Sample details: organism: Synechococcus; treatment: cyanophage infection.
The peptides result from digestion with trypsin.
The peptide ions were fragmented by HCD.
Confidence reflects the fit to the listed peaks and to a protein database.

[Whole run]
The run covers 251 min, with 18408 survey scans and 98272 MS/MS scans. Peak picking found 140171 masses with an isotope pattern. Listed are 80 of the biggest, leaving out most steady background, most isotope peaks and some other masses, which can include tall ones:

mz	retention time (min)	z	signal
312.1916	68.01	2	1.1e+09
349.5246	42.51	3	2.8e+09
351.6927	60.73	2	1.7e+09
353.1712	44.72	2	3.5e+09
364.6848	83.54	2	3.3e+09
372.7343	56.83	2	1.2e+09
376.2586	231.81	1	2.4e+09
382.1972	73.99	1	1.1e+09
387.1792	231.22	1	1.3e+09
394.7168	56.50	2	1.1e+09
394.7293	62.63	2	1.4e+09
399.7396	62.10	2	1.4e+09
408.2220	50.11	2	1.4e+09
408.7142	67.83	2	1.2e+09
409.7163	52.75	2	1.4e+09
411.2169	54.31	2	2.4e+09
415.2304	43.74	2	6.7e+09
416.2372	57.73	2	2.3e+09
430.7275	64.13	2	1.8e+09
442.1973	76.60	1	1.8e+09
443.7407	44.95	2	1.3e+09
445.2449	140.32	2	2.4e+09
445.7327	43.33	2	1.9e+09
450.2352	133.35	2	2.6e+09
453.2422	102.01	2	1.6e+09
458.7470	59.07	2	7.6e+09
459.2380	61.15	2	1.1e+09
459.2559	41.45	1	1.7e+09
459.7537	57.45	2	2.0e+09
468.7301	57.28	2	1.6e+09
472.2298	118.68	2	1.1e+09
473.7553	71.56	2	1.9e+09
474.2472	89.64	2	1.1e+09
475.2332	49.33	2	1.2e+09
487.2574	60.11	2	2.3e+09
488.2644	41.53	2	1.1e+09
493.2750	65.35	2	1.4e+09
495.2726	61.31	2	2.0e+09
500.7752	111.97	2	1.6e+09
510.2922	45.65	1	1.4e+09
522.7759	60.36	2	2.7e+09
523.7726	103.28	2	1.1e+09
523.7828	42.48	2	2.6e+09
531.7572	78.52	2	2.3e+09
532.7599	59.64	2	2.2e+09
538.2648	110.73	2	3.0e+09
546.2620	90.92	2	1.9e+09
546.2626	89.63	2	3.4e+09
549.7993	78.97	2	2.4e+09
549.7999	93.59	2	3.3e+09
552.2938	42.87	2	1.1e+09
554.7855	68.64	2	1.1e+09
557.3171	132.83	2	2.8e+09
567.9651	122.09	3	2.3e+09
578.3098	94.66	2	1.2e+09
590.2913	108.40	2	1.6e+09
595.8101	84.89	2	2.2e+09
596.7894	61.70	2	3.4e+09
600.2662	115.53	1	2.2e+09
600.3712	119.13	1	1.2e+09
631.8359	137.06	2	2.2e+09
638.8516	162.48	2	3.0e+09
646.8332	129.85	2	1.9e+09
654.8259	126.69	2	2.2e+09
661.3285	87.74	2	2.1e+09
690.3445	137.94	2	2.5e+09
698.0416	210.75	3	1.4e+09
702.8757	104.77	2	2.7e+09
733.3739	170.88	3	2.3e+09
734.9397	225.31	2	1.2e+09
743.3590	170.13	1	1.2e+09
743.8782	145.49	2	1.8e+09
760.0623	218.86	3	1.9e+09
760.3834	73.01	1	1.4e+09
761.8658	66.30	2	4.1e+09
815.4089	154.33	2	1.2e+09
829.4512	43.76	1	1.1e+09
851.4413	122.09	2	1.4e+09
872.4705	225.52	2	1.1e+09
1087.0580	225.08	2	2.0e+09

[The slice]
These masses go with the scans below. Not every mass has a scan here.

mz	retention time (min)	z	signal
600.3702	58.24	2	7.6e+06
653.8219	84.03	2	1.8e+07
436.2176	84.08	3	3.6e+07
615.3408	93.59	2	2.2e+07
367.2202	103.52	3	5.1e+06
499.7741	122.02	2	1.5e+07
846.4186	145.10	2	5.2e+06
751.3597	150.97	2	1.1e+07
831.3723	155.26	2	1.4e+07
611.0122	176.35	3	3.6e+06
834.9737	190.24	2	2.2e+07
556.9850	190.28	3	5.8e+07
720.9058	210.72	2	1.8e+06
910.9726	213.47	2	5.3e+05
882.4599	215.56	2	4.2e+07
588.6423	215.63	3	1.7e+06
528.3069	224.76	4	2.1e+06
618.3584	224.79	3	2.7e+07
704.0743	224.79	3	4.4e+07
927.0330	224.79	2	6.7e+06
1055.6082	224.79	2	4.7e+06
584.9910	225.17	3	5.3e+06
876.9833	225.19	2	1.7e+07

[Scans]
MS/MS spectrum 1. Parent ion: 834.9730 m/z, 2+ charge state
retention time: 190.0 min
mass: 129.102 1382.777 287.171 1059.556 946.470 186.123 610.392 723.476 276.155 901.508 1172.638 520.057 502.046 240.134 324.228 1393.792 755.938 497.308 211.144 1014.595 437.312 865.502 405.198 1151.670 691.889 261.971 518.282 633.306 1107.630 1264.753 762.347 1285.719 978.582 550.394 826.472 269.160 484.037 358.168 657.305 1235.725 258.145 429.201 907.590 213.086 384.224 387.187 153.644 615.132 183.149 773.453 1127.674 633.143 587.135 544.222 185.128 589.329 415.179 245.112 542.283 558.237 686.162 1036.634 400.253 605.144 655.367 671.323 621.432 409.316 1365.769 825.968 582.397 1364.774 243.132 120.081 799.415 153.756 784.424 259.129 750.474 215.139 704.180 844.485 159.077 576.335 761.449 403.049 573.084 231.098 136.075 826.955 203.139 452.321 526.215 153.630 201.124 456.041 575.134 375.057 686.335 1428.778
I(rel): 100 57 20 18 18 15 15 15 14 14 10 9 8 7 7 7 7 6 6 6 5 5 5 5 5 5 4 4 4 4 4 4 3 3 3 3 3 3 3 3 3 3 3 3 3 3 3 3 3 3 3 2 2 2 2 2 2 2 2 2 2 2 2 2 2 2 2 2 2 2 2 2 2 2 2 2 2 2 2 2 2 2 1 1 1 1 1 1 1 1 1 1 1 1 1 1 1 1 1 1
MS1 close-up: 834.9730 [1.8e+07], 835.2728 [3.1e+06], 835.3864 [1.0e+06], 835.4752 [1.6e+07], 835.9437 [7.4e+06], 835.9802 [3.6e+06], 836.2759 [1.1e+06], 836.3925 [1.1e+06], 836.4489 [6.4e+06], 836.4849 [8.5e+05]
Explained peaks:
  276.155 y(2)+ +KE
  405.198 y(3)+ +E
  518.282 y(4)+ +I
  633.306 y(5)+ +D
  762.347 y(6)+ +E
  946.470 y(8)+ +IA
  1059.556 y(9)+ +I
  1172.638 y(10)+ +L
  1285.719 y(11)+ +L
  1382.777 y(12)+ +P
  691.889 y(12)++
  755.938 y(13)++ +K
  159.077 b(2)+ +TG
  287.171 b(3)+ +K
  384.224 b(4)+ +P
  497.308 b(5)+ +L
  610.392 b(6)+ +L
  723.476 b(7)+ +I
  907.590 b(9)+ +IA
  1036.634 b(10)+ +E
  1151.670 b(11)+ +D
  576.335 b(11)++
  1264.753 b(12)+ +I
  1393.792 b(13)+ +E
  761.449 b(14)++ +K
  258.145 y(2)-H2O+
  259.129 y(2)-NH3+
  387.187 y(3)-H2O+
  1364.774 y(12)-H2O+
  269.160 b(3)-H2O+
  582.397 a(6)+
  825.968 prec-H2O++
  183.149 internal PL-CO
  185.128 internal IA
  186.123 internal GK
  211.144 internal PL
  215.139 internal IE-CO
  243.132 internal IE
  324.228 internal PLL
  437.312 internal PLLI
  452.321 internal KPLL
  550.394 internal PLLII
  621.432 internal PLLIIA
  826.472 prec-H2O++ 13C
  1365.769 y(12)-H2O+ 13C
Rank 1: TGKPLLIIAEDIEKE, probability 0.99

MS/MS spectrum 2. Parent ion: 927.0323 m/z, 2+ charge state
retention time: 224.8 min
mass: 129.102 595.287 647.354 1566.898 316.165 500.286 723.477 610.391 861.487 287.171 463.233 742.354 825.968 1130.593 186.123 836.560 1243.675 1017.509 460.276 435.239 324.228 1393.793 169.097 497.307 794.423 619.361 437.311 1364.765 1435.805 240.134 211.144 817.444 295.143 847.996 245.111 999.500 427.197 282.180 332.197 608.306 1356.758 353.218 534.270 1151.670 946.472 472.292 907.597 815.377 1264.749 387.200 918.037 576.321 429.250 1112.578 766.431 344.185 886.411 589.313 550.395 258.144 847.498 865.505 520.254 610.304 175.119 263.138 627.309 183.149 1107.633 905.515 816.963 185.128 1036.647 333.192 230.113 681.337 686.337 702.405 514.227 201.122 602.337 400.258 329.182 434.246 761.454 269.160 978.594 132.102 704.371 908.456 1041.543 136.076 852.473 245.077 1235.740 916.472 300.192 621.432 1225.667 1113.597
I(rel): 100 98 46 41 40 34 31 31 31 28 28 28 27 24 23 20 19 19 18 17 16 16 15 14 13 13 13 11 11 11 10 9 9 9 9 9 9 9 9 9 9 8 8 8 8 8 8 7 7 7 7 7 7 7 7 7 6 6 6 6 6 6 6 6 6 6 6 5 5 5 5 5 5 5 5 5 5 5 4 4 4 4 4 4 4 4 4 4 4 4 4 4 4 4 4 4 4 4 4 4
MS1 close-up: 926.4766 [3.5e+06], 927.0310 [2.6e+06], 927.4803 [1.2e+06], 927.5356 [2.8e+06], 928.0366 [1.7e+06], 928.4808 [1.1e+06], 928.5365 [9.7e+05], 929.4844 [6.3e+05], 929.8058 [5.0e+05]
Compared with scan 1, the neutral mass is about 184.12 Da heavier. Recurring here: scan 1's b(6)+, b(7)+, b(9)+, b(10)+, b(11)+, b(12)+, b(13)+ and b(14)++. Shifted by that mass: that scan's y(2)+ to 460.276 (y(4)+ here), y(3)+ to 589.313 (y(5)+ here), y(4)+ to 702.405 (y(6)+ here), y(6)+ to 946.472 (y(8)+ here), y(8)+ to 1130.593 (y(10)+ here).
Explained peaks:
  132.102 y(1)+ +L
  460.276 y(4)+ +KEA
  589.313 y(5)+ +E
  702.405 y(6)+ +I
  946.472 y(8)+ +ED
  1017.509 y(9)+ +A
  1130.593 y(10)+ +I
  1243.675 y(11)+ +I
  1356.758 y(12)+ +L
  1566.898 y(14)+ +PL
  847.996 y(15)++ +K
  287.171 b(3)+ +TGK
  497.307 b(5)+ +PL
  610.391 b(6)+ +L
  723.477 b(7)+ +I
  836.560 b(8)+ +I
  907.597 b(9)+ +A
  1036.647 b(10)+ +E
  1151.670 b(11)+ +D
  1264.749 b(12)+ +I
  1393.793 b(13)+ +E
  761.454 b(14)++ +K
  825.968 b(15)++ +E
  861.487 b(16)++ +A
  185.128 y(2)-H2O+
  999.500 y(9)-H2O+
  1112.578 y(10)-H2O+
  1225.667 y(11)-H2O+
  269.160 b(3)-H2O+
  816.963 b(15)-H2O++
  918.037 prec-H2O++
  324.228 internal PLL
  329.182 internal KEA
  437.311 internal PLLI
  550.395 internal PLLII
  621.432 internal PLLIIA
Rank 1: TGKPLLIIAEDIEKEAL, probability 0.99

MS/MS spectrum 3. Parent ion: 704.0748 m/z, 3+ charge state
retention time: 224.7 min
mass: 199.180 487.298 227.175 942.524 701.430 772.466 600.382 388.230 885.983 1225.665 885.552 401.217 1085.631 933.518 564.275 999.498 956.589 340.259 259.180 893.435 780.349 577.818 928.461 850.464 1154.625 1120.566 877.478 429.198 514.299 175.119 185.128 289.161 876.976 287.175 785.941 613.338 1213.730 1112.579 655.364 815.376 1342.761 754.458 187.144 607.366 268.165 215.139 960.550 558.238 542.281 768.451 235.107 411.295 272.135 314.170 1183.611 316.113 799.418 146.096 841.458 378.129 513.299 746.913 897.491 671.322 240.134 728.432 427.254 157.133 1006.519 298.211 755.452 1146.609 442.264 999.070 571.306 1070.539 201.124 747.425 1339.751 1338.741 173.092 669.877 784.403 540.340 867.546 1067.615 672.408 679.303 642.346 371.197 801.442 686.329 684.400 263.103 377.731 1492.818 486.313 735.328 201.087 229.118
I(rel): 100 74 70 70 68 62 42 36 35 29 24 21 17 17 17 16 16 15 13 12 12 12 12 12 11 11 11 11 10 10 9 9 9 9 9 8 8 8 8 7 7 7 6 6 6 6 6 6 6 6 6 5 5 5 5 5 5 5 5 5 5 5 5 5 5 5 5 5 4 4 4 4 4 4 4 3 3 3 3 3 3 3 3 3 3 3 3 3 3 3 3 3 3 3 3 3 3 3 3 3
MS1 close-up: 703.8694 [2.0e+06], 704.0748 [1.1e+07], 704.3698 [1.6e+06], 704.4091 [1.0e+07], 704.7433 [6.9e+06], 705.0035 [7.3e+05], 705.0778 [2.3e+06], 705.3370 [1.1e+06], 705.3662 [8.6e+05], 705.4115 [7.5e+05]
Explained peaks:
  175.119 y(1)+ +R
  289.161 y(2)+ +N
  388.230 y(3)+ +V
  487.298 y(4)+ +V
  600.382 y(5)+ +L
  701.430 y(6)+ +T
  772.466 y(7)+ +A
  885.552 y(8)+ +L
  956.589 y(9)+ +A
  1085.631 y(10)+ +E
  1213.730 y(11)+ +K
  607.366 y(11)++
  1342.761 y(12)+ +E
  728.432 y(13)++ +I
  785.941 y(14)++ +D
  850.464 y(15)++ +E
  885.983 y(16)++ +A
  942.524 y(17)++ +I
  999.070 y(18)++ +I
  227.175 b(2)+ +LI
  340.259 b(3)+ +I
  411.295 b(4)+ +A
  540.340 b(5)+ +E
  655.364 b(6)+ +D
  768.451 b(7)+ +I
  897.491 b(8)+ +E
  513.299 b(9)++ +K
  1154.625 b(10)+ +E
  577.818 b(10)++
  1225.665 b(11)+ +A
  613.338 b(11)++
  1338.741 b(12)+ +L
  669.877 b(12)++
  272.135 y(2)-NH3+
  684.400 y(6)-NH3+
  754.458 y(7)-H2O+
  377.731 y(7)-H2O++
  867.546 y(8)-H2O+
  1067.615 y(10)-H2O+
  841.458 y(15)-H2O++
  876.976 y(16)-H2O++
  933.518 y(17)-H2O++
  1492.818 b(14)-H2O+
  746.913 b(14)-H2O++
  199.180 a(2)+
  157.133 internal IA-CO
  173.092 internal AT
  185.128 internal IA
  187.144 internal TL-CO
  201.087 internal AE
  201.124 internal DI-CO
  215.139 internal TL
  229.118 internal DI
  298.211 internal IIA
  314.170 internal IAE
  316.113 internal AED
  427.254 internal IIAE
  429.198 internal IAED
  442.264 internal KEAL
  877.478 y(16)-H2O++ 13C
  1339.751 b(12)+ 13C
Rank 1: LIIAEDIEKEALATLVVNR, probability 0.99

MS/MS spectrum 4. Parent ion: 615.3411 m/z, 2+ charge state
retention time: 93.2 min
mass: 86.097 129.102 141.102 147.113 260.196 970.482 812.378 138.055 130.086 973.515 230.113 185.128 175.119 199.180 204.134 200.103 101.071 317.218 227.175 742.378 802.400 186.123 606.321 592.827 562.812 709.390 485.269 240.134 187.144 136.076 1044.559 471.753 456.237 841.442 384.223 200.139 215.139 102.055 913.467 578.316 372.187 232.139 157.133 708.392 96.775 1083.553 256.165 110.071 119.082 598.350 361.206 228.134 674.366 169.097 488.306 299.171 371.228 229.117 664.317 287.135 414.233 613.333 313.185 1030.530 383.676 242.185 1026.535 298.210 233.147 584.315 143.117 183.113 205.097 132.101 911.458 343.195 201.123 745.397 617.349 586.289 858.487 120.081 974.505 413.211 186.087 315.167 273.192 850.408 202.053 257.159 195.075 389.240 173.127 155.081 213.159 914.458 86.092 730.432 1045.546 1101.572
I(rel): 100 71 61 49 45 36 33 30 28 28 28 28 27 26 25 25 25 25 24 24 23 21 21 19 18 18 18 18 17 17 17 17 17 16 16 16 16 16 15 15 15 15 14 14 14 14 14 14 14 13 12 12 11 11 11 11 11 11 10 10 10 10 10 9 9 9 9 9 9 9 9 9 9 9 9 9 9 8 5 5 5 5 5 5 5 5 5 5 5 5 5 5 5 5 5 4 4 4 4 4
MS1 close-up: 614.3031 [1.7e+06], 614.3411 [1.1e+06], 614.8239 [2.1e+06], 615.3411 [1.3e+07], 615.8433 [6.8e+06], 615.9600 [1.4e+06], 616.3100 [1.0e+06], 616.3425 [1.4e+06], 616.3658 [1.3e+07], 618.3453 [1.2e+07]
Explained peaks:
  147.113 y(1)+ +K
  260.196 y(2)+ +L
  389.240 y(3)+ +E
  488.306 y(4)+ +V
  617.349 y(5)+ +E
  730.432 y(6)+ +L
  858.487 y(7)+ +Q
  973.515 y(8)+ +D
  1044.559 y(9)+ +A
  186.123 b(1)+ +[+57.0215]-K
  257.159 b(2)+ +A
  372.187 b(3)+ +D
  613.333 b(5)+ +QL
  742.378 b(6)+ +E
  841.442 b(7)+ +V
  970.482 b(8)+ +E
  1083.553 b(9)+ +L
  129.102 y(1)-H2O+
  130.086 y(1)-NH3+
  242.185 y(2)-H2O+
  371.228 y(3)-H2O+
  1026.535 y(9)-H2O+
  240.134 b(2)-NH3+
  86.097 imm L/I
  101.071 imm Q
  102.055 imm E
Rank 1: [+57.0215]-KADQLEVELK, probability 0.50 or K[+57.0215]ADQLEVELK, probability 0.25

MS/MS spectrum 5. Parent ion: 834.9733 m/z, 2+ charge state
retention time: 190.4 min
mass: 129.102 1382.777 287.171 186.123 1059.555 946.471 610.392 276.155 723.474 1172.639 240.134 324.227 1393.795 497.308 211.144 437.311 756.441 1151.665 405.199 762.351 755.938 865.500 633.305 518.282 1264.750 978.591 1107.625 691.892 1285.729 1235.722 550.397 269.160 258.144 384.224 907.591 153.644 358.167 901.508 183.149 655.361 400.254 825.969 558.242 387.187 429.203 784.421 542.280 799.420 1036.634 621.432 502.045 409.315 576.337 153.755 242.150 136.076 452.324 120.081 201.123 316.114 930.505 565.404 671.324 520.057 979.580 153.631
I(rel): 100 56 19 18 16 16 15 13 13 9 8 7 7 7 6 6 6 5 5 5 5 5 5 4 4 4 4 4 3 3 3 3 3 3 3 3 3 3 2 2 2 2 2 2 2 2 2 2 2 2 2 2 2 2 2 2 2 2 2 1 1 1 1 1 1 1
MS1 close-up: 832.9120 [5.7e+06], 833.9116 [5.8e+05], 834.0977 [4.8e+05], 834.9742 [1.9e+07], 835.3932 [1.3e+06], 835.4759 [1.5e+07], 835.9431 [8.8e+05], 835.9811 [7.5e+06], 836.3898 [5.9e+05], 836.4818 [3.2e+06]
The same precursor as scan 1 and at about the same time. Shared peaks include scan 1's y(6)+, y(8)+, y(9)+, y(10)+, y(11)+, y(12)+, y(12)++ and y(13)++.
Explained peaks:
  276.155 y(2)+ +KE
  405.199 y(3)+ +E
  518.282 y(4)+ +I
  633.305 y(5)+ +D
  762.351 y(6)+ +E
  946.471 y(8)+ +IA
  1059.555 y(9)+ +I
  1172.639 y(10)+ +L
  1285.729 y(11)+ +L
  1382.777 y(12)+ +P
  691.892 y(12)++
  755.938 y(13)++ +K
  287.171 b(3)+ +TGK
  384.224 b(4)+ +P
  497.308 b(5)+ +L
  610.392 b(6)+ +L
  723.474 b(7)+ +I
  907.591 b(9)+ +IA
  1036.634 b(10)+ +E
  1151.665 b(11)+ +D
  576.337 b(11)++
  1264.750 b(12)+ +I
  1393.795 b(13)+ +E
  258.144 y(2)-H2O+
  387.187 y(3)-H2O+
  269.160 b(3)-H2O+
  825.969 prec-H2O++
  183.149 internal PL-CO
  186.123 internal GK
  211.144 internal PL
  316.114 internal AED
  324.227 internal PLL
  437.311 internal PLLI
  452.324 internal KPLL
  550.397 internal PLLII
  621.432 internal PLLIIA
  756.441 y(13)++ 13C
Rank 1: TGKPLLIIAEDIEKE, probability 0.99

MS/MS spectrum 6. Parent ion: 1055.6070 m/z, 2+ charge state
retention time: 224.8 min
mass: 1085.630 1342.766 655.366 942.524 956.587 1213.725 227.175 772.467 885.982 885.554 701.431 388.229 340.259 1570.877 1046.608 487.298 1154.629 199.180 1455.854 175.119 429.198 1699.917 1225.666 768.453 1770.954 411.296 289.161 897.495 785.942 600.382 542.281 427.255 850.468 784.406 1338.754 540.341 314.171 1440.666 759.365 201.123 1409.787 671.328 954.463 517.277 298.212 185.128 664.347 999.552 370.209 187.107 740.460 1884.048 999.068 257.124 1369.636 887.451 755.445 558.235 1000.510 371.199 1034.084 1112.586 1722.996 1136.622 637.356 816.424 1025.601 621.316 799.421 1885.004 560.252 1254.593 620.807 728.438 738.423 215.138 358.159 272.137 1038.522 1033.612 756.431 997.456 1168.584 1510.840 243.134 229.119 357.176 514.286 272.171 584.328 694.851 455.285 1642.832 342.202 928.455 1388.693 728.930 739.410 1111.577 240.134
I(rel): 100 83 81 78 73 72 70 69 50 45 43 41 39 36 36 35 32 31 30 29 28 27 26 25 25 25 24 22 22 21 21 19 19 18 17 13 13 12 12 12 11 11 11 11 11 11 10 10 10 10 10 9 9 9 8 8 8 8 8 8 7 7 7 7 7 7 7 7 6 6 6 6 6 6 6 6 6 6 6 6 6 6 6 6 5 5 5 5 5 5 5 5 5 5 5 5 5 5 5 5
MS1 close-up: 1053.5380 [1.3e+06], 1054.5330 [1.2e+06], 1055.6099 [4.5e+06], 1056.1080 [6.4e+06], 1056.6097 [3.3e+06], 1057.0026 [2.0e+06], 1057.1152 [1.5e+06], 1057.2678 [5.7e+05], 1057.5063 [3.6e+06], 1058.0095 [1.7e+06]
Same neutral mass as scan 3, at another charge and at about the same time. Recurring here: that scan's y(10)+, y(11)+, y(12)+, y(14)++, y(15)++, y(16)++, y(17)++ and y(18)++.
Explained peaks:
  175.119 y(1)+ +R
  289.161 y(2)+ +N
  388.229 y(3)+ +V
  487.298 y(4)+ +V
  600.382 y(5)+ +L
  701.431 y(6)+ +T
  772.467 y(7)+ +A
  885.554 y(8)+ +L
  956.587 y(9)+ +A
  1085.630 y(10)+ +E
  1213.725 y(11)+ +K
  1342.766 y(12)+ +E
  1455.854 y(13)+ +I
  1570.877 y(14)+ +D
  785.942 y(14)++
  1699.917 y(15)+ +E
  850.468 y(15)++
  1770.954 y(16)+ +A
  885.982 y(16)++
  1884.048 y(17)+ +I
  942.524 y(17)++
  999.068 y(18)++ +I
  227.175 b(2)+ +LI
  340.259 b(3)+ +I
  411.296 b(4)+ +A
  540.341 b(5)+ +E
  655.366 b(6)+ +D
  768.453 b(7)+ +I
  897.495 b(8)+ +E
  1154.629 b(10)+ +KE
  1225.666 b(11)+ +A
  1338.754 b(12)+ +L
  1409.787 b(13)+ +A
  1510.840 b(14)+ +T
  1722.996 b(16)+ +LV
  272.137 y(2)-NH3+
  371.199 y(3)-NH3+
  755.445 y(7)-NH3+
  637.356 b(6)-H2O+
  1136.622 b(10)-H2O+
  199.180 a(2)+
  1046.608 prec-H2O++
  185.128 internal IA
  201.123 internal DI-CO
  215.138 internal TL
  229.119 internal DI
  243.134 internal IE
  298.212 internal IIA
  314.171 internal IAE
  358.159 internal EDI
  427.255 internal IIAE
  429.198 internal IAED
Rank 1: LIIAEDIEKEALATLVVNR, probability 0.99

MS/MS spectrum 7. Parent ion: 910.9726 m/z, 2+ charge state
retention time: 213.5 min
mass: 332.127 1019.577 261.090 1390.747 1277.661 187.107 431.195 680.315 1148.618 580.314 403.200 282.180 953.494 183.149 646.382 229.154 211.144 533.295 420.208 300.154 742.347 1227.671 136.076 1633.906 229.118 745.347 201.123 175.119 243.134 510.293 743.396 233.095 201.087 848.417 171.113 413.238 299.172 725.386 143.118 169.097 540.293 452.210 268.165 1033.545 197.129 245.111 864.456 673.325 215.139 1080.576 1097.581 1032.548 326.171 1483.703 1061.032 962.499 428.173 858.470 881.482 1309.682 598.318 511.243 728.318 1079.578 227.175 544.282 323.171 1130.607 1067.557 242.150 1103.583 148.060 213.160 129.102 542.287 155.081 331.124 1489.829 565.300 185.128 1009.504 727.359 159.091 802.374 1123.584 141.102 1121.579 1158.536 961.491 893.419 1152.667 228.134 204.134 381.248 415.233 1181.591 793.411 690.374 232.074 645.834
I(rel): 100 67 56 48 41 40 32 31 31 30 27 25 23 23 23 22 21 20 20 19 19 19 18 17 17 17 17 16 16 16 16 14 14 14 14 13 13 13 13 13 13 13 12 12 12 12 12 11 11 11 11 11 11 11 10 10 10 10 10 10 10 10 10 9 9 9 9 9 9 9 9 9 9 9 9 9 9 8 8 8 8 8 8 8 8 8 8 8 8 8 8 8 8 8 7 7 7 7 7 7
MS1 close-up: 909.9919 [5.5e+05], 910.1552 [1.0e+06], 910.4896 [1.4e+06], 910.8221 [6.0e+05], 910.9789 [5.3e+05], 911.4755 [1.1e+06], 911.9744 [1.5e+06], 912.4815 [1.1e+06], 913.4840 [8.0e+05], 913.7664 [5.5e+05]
Explained peaks:
  420.208 y(3)+ +TD[+57.0215]K
  533.295 y(4)+ +L
  646.382 y(5)+ +L
  1019.577 y(8)+ +PYI
  510.293 y(8)++
  1148.618 y(9)+ +E
  1277.661 y(10)+ +E
  1390.747 y(11)+ +L
  1489.829 y(12)+ +V
  261.090 b(2)+ +ME
  332.127 b(3)+ +A
  431.195 b(4)+ +V
  544.282 b(5)+ +L
  673.325 b(6)+ +E
  802.374 b(7)+ +E
  129.102 y(1)-H2O+
  1130.607 y(9)-H2O+
  233.095 a(2)+
  403.200 a(4)+
  300.154 internal EAV
  413.238 internal EAVL
  136.076 imm Y
Rank 1: MEAVLEEPYILLTD[+57.0215]K, probability 0.40 or MEAVLEEPYILLTDK[+57.0215], probability 0.35

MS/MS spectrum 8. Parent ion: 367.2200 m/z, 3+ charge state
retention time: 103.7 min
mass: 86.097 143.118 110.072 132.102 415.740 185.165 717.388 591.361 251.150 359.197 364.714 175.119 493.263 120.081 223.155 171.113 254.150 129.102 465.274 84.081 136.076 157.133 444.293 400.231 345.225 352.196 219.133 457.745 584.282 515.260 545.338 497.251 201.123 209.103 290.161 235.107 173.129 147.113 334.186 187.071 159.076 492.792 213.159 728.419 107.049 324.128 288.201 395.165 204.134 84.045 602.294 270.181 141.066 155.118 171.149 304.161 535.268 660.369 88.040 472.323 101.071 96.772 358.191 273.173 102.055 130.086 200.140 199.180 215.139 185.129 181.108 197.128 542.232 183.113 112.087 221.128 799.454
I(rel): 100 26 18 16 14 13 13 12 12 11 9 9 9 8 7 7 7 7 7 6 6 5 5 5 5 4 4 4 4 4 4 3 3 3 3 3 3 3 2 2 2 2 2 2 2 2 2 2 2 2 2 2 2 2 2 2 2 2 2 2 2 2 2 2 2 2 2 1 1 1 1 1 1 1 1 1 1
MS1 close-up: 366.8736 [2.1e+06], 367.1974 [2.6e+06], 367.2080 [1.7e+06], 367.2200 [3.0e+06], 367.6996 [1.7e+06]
Explained peaks:
  175.119 y(1)+ +R
  304.161 y(2)+ +E
  545.338 y(4)+ +KL
  273.173 y(4)++
  660.369 y(5)+ +D
  717.388 y(6)+ +G
  359.197 y(6)++
  415.740 y(7)++ +I
  465.274 y(8)++ +V
  171.113 b(2)+ +GL
  270.181 b(3)+ +V
  143.118 a(2)+
  185.165 internal LV-CO
  213.159 internal LV
  84.045 imm E-H2O
  84.081 imm K-NH3
  86.097 imm L/I
  88.040 imm D
  102.055 imm E
  112.087 imm R-NH3
Rank 1: GLVIGDKLER, probability 0.99

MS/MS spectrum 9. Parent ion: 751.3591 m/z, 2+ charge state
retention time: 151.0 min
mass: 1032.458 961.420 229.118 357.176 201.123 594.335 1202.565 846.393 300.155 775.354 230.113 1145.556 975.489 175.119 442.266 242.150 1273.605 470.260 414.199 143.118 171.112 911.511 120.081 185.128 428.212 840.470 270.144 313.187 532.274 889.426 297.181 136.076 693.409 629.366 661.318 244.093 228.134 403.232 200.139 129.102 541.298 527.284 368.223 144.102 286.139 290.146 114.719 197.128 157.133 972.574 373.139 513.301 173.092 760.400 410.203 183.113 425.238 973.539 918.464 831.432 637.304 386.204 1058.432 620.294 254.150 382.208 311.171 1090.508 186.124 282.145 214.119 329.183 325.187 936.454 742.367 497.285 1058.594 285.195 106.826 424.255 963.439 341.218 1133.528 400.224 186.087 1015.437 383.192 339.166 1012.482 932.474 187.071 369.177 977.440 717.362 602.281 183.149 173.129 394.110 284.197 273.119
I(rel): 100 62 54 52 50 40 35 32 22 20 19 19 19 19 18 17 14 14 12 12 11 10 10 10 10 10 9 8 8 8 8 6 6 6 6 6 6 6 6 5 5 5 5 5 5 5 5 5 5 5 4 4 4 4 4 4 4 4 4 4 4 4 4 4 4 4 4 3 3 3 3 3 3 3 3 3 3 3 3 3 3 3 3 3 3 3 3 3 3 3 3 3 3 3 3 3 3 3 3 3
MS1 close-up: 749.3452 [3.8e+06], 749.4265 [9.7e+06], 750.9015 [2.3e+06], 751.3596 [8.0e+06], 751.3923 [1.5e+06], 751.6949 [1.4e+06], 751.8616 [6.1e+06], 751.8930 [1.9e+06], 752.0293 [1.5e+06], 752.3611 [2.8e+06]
Explained peaks:
  175.119 y(1)+ +R
  290.146 y(2)+ +D
  403.232 y(3)+ +L
  532.274 y(4)+ +E
  661.318 y(5)+ +E
  775.354 y(6)+ +N
  846.393 y(7)+ +A
  961.420 y(8)+ +D
  1032.458 y(9)+ +A
  1202.565 y(11)+ +GL
  1273.605 y(12)+ +A
  637.304 y(12)++
  229.118 b(2)+ +DL
  300.155 b(3)+ +A
  357.176 b(4)+ +G
  470.260 b(5)+ +L
  541.298 b(6)+ +A
  273.119 y(2)-NH3+
  386.204 y(3)-NH3+
  1015.437 y(9)-NH3+
  282.145 b(3)-H2O+
  339.166 b(4)-H2O+
  201.123 a(2)+
  329.183 a(4)+
  442.266 a(5)+
  513.301 a(6)+
  143.118 internal GL-CO
  157.133 internal LA-CO
  171.112 internal GL
  185.128 internal LA
  186.087 internal AN
  187.071 internal AD
  242.150 internal LAG
  244.093 internal NE
  313.187 internal AGLA
Rank 1: DLAGLADANEELDR, probability 0.99

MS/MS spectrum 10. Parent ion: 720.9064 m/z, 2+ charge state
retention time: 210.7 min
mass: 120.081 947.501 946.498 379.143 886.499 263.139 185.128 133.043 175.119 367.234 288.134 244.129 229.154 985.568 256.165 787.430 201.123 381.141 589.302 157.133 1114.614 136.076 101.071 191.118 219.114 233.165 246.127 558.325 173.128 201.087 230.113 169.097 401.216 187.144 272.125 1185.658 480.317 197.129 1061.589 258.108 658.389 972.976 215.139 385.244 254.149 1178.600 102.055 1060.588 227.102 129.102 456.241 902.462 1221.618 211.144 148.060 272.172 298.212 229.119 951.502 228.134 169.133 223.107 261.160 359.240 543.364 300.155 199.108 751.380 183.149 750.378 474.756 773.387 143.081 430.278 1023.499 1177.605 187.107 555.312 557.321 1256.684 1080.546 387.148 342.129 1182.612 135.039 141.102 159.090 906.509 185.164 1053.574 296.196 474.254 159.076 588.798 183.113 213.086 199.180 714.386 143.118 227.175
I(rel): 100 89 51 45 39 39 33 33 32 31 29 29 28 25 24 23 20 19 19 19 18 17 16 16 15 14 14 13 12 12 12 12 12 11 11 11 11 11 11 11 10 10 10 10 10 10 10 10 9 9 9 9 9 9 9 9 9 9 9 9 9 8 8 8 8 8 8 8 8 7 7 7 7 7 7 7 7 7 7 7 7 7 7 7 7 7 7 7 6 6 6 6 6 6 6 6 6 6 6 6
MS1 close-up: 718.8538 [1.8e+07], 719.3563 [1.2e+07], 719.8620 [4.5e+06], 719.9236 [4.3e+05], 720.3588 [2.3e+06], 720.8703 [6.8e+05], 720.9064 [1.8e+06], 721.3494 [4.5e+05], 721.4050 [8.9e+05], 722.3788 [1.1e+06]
Explained peaks:
  175.119 y(1)+ +R
  359.240 y(3)+ +LA
  430.278 y(4)+ +A
  543.364 y(5)+ +L
  658.389 y(6)+ +D
  787.430 y(7)+ +E
  886.499 y(8)+ +V
  985.568 y(9)+ +V
  1114.614 y(10)+ +E
  1185.658 y(11)+ +A
  1256.684 y(12)+ +A
  185.128 b(2)+ +AL
  256.165 b(3)+ +A
  456.241 b(5)+ +AE
  555.312 b(6)+ +V
  157.133 a(2)+
  102.055 imm E
Rank 1: ALAAEVVEDLALAR, probability 0.99

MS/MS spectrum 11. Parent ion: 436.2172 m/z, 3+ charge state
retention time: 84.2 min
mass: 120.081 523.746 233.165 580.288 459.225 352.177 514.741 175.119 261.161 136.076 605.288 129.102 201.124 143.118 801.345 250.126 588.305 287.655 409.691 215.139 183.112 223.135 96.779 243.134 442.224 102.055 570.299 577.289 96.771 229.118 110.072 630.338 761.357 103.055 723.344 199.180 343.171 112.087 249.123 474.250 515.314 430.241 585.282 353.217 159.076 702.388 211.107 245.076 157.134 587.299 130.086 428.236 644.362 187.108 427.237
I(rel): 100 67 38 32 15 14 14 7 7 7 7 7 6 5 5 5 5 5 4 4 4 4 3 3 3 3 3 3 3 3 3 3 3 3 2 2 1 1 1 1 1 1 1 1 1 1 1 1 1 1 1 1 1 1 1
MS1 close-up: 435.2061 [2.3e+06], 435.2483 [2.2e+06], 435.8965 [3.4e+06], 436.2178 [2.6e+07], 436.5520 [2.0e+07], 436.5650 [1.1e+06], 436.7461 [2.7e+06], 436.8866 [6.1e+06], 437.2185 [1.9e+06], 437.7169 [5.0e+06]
Explained peaks:
  175.119 y(1)+ +R
  223.135 y(3)++ +RN
  287.655 y(4)++ +E
  352.177 y(5)++ +E
  409.691 y(6)++ +D
  459.225 y(7)++ +V
  523.746 y(8)++ +E
  580.288 y(9)++ +L
  261.161 b(2)+ +FL
  428.236 y(3)-NH3+
  343.171 y(5)-H2O++
  801.345 y(6)-NH3+
  514.741 y(8)-H2O++
  233.165 a(2)+
  201.124 internal EV-CO
  211.107 internal EV-H2O
  215.139 internal LE-CO
  229.118 internal EV
  243.134 internal LE
  245.076 internal DE
  102.055 imm E
  112.087 imm R-NH3
  120.081 imm F
Rank 1: FLEVDEERNR, probability 0.99

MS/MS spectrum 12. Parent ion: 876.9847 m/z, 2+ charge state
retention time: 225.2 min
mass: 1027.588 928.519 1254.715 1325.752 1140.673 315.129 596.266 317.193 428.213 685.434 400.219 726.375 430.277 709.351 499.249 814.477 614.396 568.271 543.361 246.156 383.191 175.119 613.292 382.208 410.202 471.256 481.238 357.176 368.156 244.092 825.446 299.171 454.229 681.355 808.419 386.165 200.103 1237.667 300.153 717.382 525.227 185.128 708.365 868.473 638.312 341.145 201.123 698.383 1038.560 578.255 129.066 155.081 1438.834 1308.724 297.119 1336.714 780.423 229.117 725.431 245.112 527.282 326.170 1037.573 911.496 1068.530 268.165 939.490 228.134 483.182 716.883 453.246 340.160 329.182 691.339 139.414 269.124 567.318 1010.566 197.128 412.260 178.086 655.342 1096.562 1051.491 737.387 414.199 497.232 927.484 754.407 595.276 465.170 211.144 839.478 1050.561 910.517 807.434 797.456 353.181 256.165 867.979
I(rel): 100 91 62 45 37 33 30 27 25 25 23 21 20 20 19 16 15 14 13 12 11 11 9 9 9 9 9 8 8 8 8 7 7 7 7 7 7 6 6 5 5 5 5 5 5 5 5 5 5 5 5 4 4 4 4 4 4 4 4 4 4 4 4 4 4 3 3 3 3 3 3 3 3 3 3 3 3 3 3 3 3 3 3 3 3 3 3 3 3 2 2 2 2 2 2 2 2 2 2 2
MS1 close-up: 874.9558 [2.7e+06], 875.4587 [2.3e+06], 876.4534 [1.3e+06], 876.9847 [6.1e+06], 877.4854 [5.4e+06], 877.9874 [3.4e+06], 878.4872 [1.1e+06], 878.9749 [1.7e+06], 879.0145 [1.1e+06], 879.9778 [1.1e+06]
Explained peaks:
  175.119 y(1)+ +R
  246.156 y(2)+ +A
  317.193 y(3)+ +A
  430.277 y(4)+ +L
  543.361 y(5)+ +L
  614.396 y(6)+ +A
  685.434 y(7)+ +A
  814.477 y(8)+ +E
  928.519 y(9)+ +N
  1027.588 y(10)+ +V
  1140.673 y(11)+ +L
  1254.715 y(12)+ +N
  1325.752 y(13)+ +A
  1438.834 y(14)+ +L
  129.066 b(2)+ +AG
  200.103 b(3)+ +A
  315.129 b(4)+ +D
  428.213 b(5)+ +L
  499.249 b(6)+ +A
  613.292 b(7)+ +N
  726.375 b(8)+ +L
  825.446 b(9)+ +V
  939.490 b(10)+ +N
  1068.530 b(11)+ +E
  797.456 y(8)-NH3+
  910.517 y(9)-H2O+
  911.496 y(9)-NH3+
  1010.566 y(10)-NH3+
  1308.724 y(13)-NH3+
  297.119 b(4)-H2O+
  410.202 b(5)-H2O+
  481.238 b(6)-H2O+
  596.266 b(7)-NH3+
  708.365 b(8)-H2O+
  709.351 b(8)-NH3+
  807.434 b(9)-H2O+
  808.419 b(9)-NH3+
  400.219 a(5)+
  471.256 a(6)+
  698.383 a(8)+
  867.979 prec-H2O++
  868.473 prec-NH3++
  185.128 internal LA
  201.123 internal DL-CO
  228.134 internal NL
  229.117 internal DL
  244.092 internal NE
  256.165 internal AAL
  299.171 internal LAN
  300.153 internal ADL
  357.176 internal GADL
  386.165 internal NEAA
  414.199 internal DLAN
Rank 1: AGADLANLVNEAALLAAR, probability 0.99

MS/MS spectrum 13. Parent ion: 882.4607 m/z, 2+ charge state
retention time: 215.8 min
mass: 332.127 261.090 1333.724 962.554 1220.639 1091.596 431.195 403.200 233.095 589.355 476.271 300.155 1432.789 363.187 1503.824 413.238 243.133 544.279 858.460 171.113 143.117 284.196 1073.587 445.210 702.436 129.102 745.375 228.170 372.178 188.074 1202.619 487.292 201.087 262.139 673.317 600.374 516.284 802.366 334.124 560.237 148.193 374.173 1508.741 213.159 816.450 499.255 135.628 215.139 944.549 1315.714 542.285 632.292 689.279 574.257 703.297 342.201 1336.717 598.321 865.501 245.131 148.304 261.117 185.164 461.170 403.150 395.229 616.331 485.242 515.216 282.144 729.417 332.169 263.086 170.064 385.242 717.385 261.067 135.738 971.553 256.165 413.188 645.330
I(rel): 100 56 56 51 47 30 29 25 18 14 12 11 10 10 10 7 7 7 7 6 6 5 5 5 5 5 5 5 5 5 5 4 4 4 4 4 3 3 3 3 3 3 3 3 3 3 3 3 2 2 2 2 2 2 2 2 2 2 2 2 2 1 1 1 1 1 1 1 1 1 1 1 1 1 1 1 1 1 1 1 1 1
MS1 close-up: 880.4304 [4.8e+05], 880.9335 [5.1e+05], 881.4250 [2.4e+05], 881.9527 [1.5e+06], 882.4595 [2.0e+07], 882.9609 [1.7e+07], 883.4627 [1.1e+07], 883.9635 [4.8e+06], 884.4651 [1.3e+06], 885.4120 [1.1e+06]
Explained peaks:
  262.139 y(2)+ +DK
  363.187 y(3)+ +T
  476.271 y(4)+ +L
  589.355 y(5)+ +L
  702.436 y(6)+ +I
  865.501 y(7)+ +Y
  962.554 y(8)+ +P
  1091.596 y(9)+ +E
  1220.639 y(10)+ +E
  1333.724 y(11)+ +L
  1432.789 y(12)+ +V
  1503.824 y(13)+ +A
  261.090 b(2)+ +ME
  332.127 b(3)+ +A
  431.195 b(4)+ +V
  544.279 b(5)+ +L
  673.317 b(6)+ +E
  802.366 b(7)+ +E
  129.102 y(1)-H2O+
  944.549 y(8)-H2O+
  1073.587 y(9)-H2O+
  1202.619 y(10)-H2O+
  1315.714 y(11)-H2O+
  413.188 b(4)-H2O+
  233.095 a(2)+
  403.200 a(4)+
  516.284 a(5)+
  645.330 a(6)+
  143.117 internal AV-CO
  171.113 internal AV
  185.164 internal VL-CO
  201.087 internal EA
  213.159 internal VL
  215.139 internal LT
  243.133 internal LE
  282.144 internal EAV-H2O
  284.196 internal AVL
  300.155 internal EAV
  342.201 internal VLE
  372.178 internal LEE
  413.238 internal EAVL
  487.292 internal PYIL
  600.374 internal PYILL
Rank 1: MEAVLEEPYILLTDK, probability 0.99

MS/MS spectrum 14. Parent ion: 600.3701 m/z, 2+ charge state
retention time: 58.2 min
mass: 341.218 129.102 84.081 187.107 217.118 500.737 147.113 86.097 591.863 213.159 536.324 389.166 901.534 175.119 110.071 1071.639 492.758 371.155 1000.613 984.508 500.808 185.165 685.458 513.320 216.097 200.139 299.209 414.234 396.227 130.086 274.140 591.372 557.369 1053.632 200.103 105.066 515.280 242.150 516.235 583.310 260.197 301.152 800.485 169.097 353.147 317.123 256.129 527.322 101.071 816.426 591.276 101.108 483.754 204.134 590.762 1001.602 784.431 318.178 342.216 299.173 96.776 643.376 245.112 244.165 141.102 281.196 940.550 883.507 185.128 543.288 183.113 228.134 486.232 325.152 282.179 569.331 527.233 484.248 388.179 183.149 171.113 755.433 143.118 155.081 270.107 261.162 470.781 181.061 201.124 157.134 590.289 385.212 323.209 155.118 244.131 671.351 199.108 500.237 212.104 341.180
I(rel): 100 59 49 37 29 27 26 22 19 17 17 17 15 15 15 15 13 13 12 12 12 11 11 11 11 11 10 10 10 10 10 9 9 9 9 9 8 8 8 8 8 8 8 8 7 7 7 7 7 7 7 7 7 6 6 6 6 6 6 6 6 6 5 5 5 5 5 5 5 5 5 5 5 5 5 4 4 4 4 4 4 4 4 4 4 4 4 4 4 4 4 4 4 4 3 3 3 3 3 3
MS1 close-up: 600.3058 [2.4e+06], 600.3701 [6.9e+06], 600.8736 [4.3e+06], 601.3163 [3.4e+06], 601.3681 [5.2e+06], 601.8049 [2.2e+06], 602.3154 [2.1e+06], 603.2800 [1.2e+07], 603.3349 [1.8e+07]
Explained peaks:
  147.113 y(1)+ +K
  260.197 y(2)+ +I
  557.369 y(5)+ +PSI
  685.458 y(6)+ +K
  800.485 y(7)+ +D
  901.534 y(8)+ +T
  1000.613 y(9)+ +V
  500.808 y(9)++
  1071.639 y(10)+ +A
  536.324 y(10)++
  200.139 b(2)+ +KA
  299.209 b(3)+ +V
  515.280 b(5)+ +TD
  643.376 b(6)+ +K
  414.234 b(8)++ +PS
  940.550 b(9)+ +I
  470.781 b(9)++
  1053.632 b(10)+ +I
  527.322 b(10)++
  129.102 y(1)-H2O+
  130.086 y(1)-NH3+
  883.507 y(8)-H2O+
  183.113 b(2)-NH3+
  281.196 b(3)-H2O+
  282.179 b(3)-NH3+
  101.108 a(1)+
  591.372 prec-H2O++
  591.863 prec-NH3++
  341.180 internal DKP
  84.081 imm K-NH3
  86.097 imm L/I
Rank 1: KAVTDKPSIIK, probability 0.50 or KAVTDKPSLIK, probability 0.50

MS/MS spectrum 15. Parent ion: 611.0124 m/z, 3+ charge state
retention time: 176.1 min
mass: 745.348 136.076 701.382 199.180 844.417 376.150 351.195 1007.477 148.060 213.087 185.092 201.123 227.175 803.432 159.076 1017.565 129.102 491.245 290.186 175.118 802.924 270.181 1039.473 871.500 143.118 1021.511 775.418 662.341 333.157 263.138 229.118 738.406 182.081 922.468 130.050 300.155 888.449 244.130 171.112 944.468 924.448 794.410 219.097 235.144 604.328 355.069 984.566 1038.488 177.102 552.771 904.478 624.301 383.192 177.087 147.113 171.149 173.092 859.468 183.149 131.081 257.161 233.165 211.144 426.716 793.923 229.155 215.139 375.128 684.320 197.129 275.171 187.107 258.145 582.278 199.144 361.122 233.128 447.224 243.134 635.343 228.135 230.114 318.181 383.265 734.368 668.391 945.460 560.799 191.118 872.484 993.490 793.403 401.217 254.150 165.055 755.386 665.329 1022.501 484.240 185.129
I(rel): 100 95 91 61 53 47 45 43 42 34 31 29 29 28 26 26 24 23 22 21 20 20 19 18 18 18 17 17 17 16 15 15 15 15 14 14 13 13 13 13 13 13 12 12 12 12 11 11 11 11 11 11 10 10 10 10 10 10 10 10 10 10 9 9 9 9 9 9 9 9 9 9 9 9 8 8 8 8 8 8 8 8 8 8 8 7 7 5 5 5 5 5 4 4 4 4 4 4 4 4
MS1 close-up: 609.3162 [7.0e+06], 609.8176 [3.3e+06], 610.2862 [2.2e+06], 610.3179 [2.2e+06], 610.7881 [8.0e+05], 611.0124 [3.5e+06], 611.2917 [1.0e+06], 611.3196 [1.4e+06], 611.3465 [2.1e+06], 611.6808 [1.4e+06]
Explained peaks:
  147.113 y(1)+ +K
  275.171 y(2)+ +Q
  491.245 y(4)+ +SE
  701.382 y(6)+ +PL
  351.195 y(6)++
  984.566 y(9)+ +LGI
  738.406 y(13)++
  802.924 y(14)++ +E
  859.468 y(15)++ +L
  227.175 b(2)+ +LL
  604.328 b(5)+ +ETF
  1017.565 b(9)+
  129.102 y(1)-H2O+
  257.161 y(2)-H2O+
  258.145 y(2)-NH3+
  793.923 y(14)-H2O++
  794.410 y(14)-NH3++
  199.180 a(2)+
  803.432 y(14)++ 13C
Rank 1: LLETFDKLGIPLSEQK, probability 0.99

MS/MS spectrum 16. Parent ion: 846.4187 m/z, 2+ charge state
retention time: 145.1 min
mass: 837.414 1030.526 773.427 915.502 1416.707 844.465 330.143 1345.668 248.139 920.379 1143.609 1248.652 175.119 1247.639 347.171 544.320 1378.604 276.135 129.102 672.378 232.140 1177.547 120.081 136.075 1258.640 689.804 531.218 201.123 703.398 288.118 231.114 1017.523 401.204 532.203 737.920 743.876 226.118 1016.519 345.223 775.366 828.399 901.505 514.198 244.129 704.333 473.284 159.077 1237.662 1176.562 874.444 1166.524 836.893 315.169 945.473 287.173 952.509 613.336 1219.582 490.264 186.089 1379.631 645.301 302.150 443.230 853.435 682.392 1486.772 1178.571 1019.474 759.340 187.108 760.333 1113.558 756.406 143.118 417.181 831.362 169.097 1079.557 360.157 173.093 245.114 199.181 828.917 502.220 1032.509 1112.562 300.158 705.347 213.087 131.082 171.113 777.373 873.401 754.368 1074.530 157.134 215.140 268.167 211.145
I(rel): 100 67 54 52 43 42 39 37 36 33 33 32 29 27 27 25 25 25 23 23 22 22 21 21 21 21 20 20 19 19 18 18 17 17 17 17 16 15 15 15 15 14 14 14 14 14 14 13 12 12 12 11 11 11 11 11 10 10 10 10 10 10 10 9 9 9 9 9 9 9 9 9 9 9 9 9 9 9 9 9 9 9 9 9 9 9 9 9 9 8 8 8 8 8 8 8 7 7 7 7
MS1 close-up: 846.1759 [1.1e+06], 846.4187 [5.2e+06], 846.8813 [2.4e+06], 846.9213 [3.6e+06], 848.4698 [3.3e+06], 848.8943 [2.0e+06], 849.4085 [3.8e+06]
Explained peaks:
  175.119 y(1)+ +R
  232.140 y(2)+ +G
  345.223 y(3)+ +L
  473.284 y(4)+ +Q
  544.320 y(5)+ +A
  672.378 y(6)+ +Q
  773.427 y(7)+ +T
  844.465 y(8)+ +A
  915.502 y(9)+ +A
  1030.526 y(10)+ +D
  1143.609 y(11)+ +L
  1258.640 y(12)+ +D
  1345.668 y(13)+ +S
  1416.707 y(14)+ +A
  276.135 b(2)+ +QF
  347.171 b(3)+ +A
  756.406 y(7)-NH3+
  330.143 b(3)-NH3+
  417.181 b(4)-NH3+
  531.218 b(5)-H2O+
  532.203 b(5)-NH3+
  248.139 a(2)+
  837.414 prec-H2O++
  131.082 internal AS-CO
  143.118 internal LG-CO
  159.077 internal AS
  171.113 internal LG
  173.093 internal AT
  226.118 internal AAT-H2O
  244.129 internal AAT
  300.158 internal LDA
  120.081 imm F
Rank 1: QFASDLDAATQAQLGR, probability 0.99

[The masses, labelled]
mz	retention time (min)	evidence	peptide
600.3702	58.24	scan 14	KAVTDKPSIIK (I or L uncertain)
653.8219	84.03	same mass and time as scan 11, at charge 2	FLEVDEERNR
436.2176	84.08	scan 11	FLEVDEERNR
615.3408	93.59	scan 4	[+57.0215]-KADQLEVELK (uncertain)
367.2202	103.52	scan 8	GLVIGDKLER
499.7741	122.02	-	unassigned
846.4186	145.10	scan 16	QFASDLDAATQAQLGR
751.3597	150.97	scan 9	DLAGLADANEELDR
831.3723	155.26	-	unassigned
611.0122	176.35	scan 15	LLETFDKLGIPLSEQK
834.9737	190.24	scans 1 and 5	TGKPLLIIAEDIEKE
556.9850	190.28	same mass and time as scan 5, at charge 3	TGKPLLIIAEDIEKE
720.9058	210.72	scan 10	ALAAEVVEDLALAR
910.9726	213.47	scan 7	MEAVLEEPYILLTD[+57.0215]K (only a guess)
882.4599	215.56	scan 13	MEAVLEEPYILLTDK
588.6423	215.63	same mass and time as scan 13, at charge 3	MEAVLEEPYILLTDK
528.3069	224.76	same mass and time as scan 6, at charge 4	LIIAEDIEKEALATLVVNR
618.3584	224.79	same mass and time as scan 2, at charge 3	TGKPLLIIAEDIEKEAL
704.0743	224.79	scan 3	LIIAEDIEKEALATLVVNR
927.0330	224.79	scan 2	TGKPLLIIAEDIEKEAL
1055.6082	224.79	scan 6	LIIAEDIEKEALATLVVNR
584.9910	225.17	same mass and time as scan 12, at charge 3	AGADLANLVNEAALLAAR
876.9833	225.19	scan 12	AGADLANLVNEAALLAAR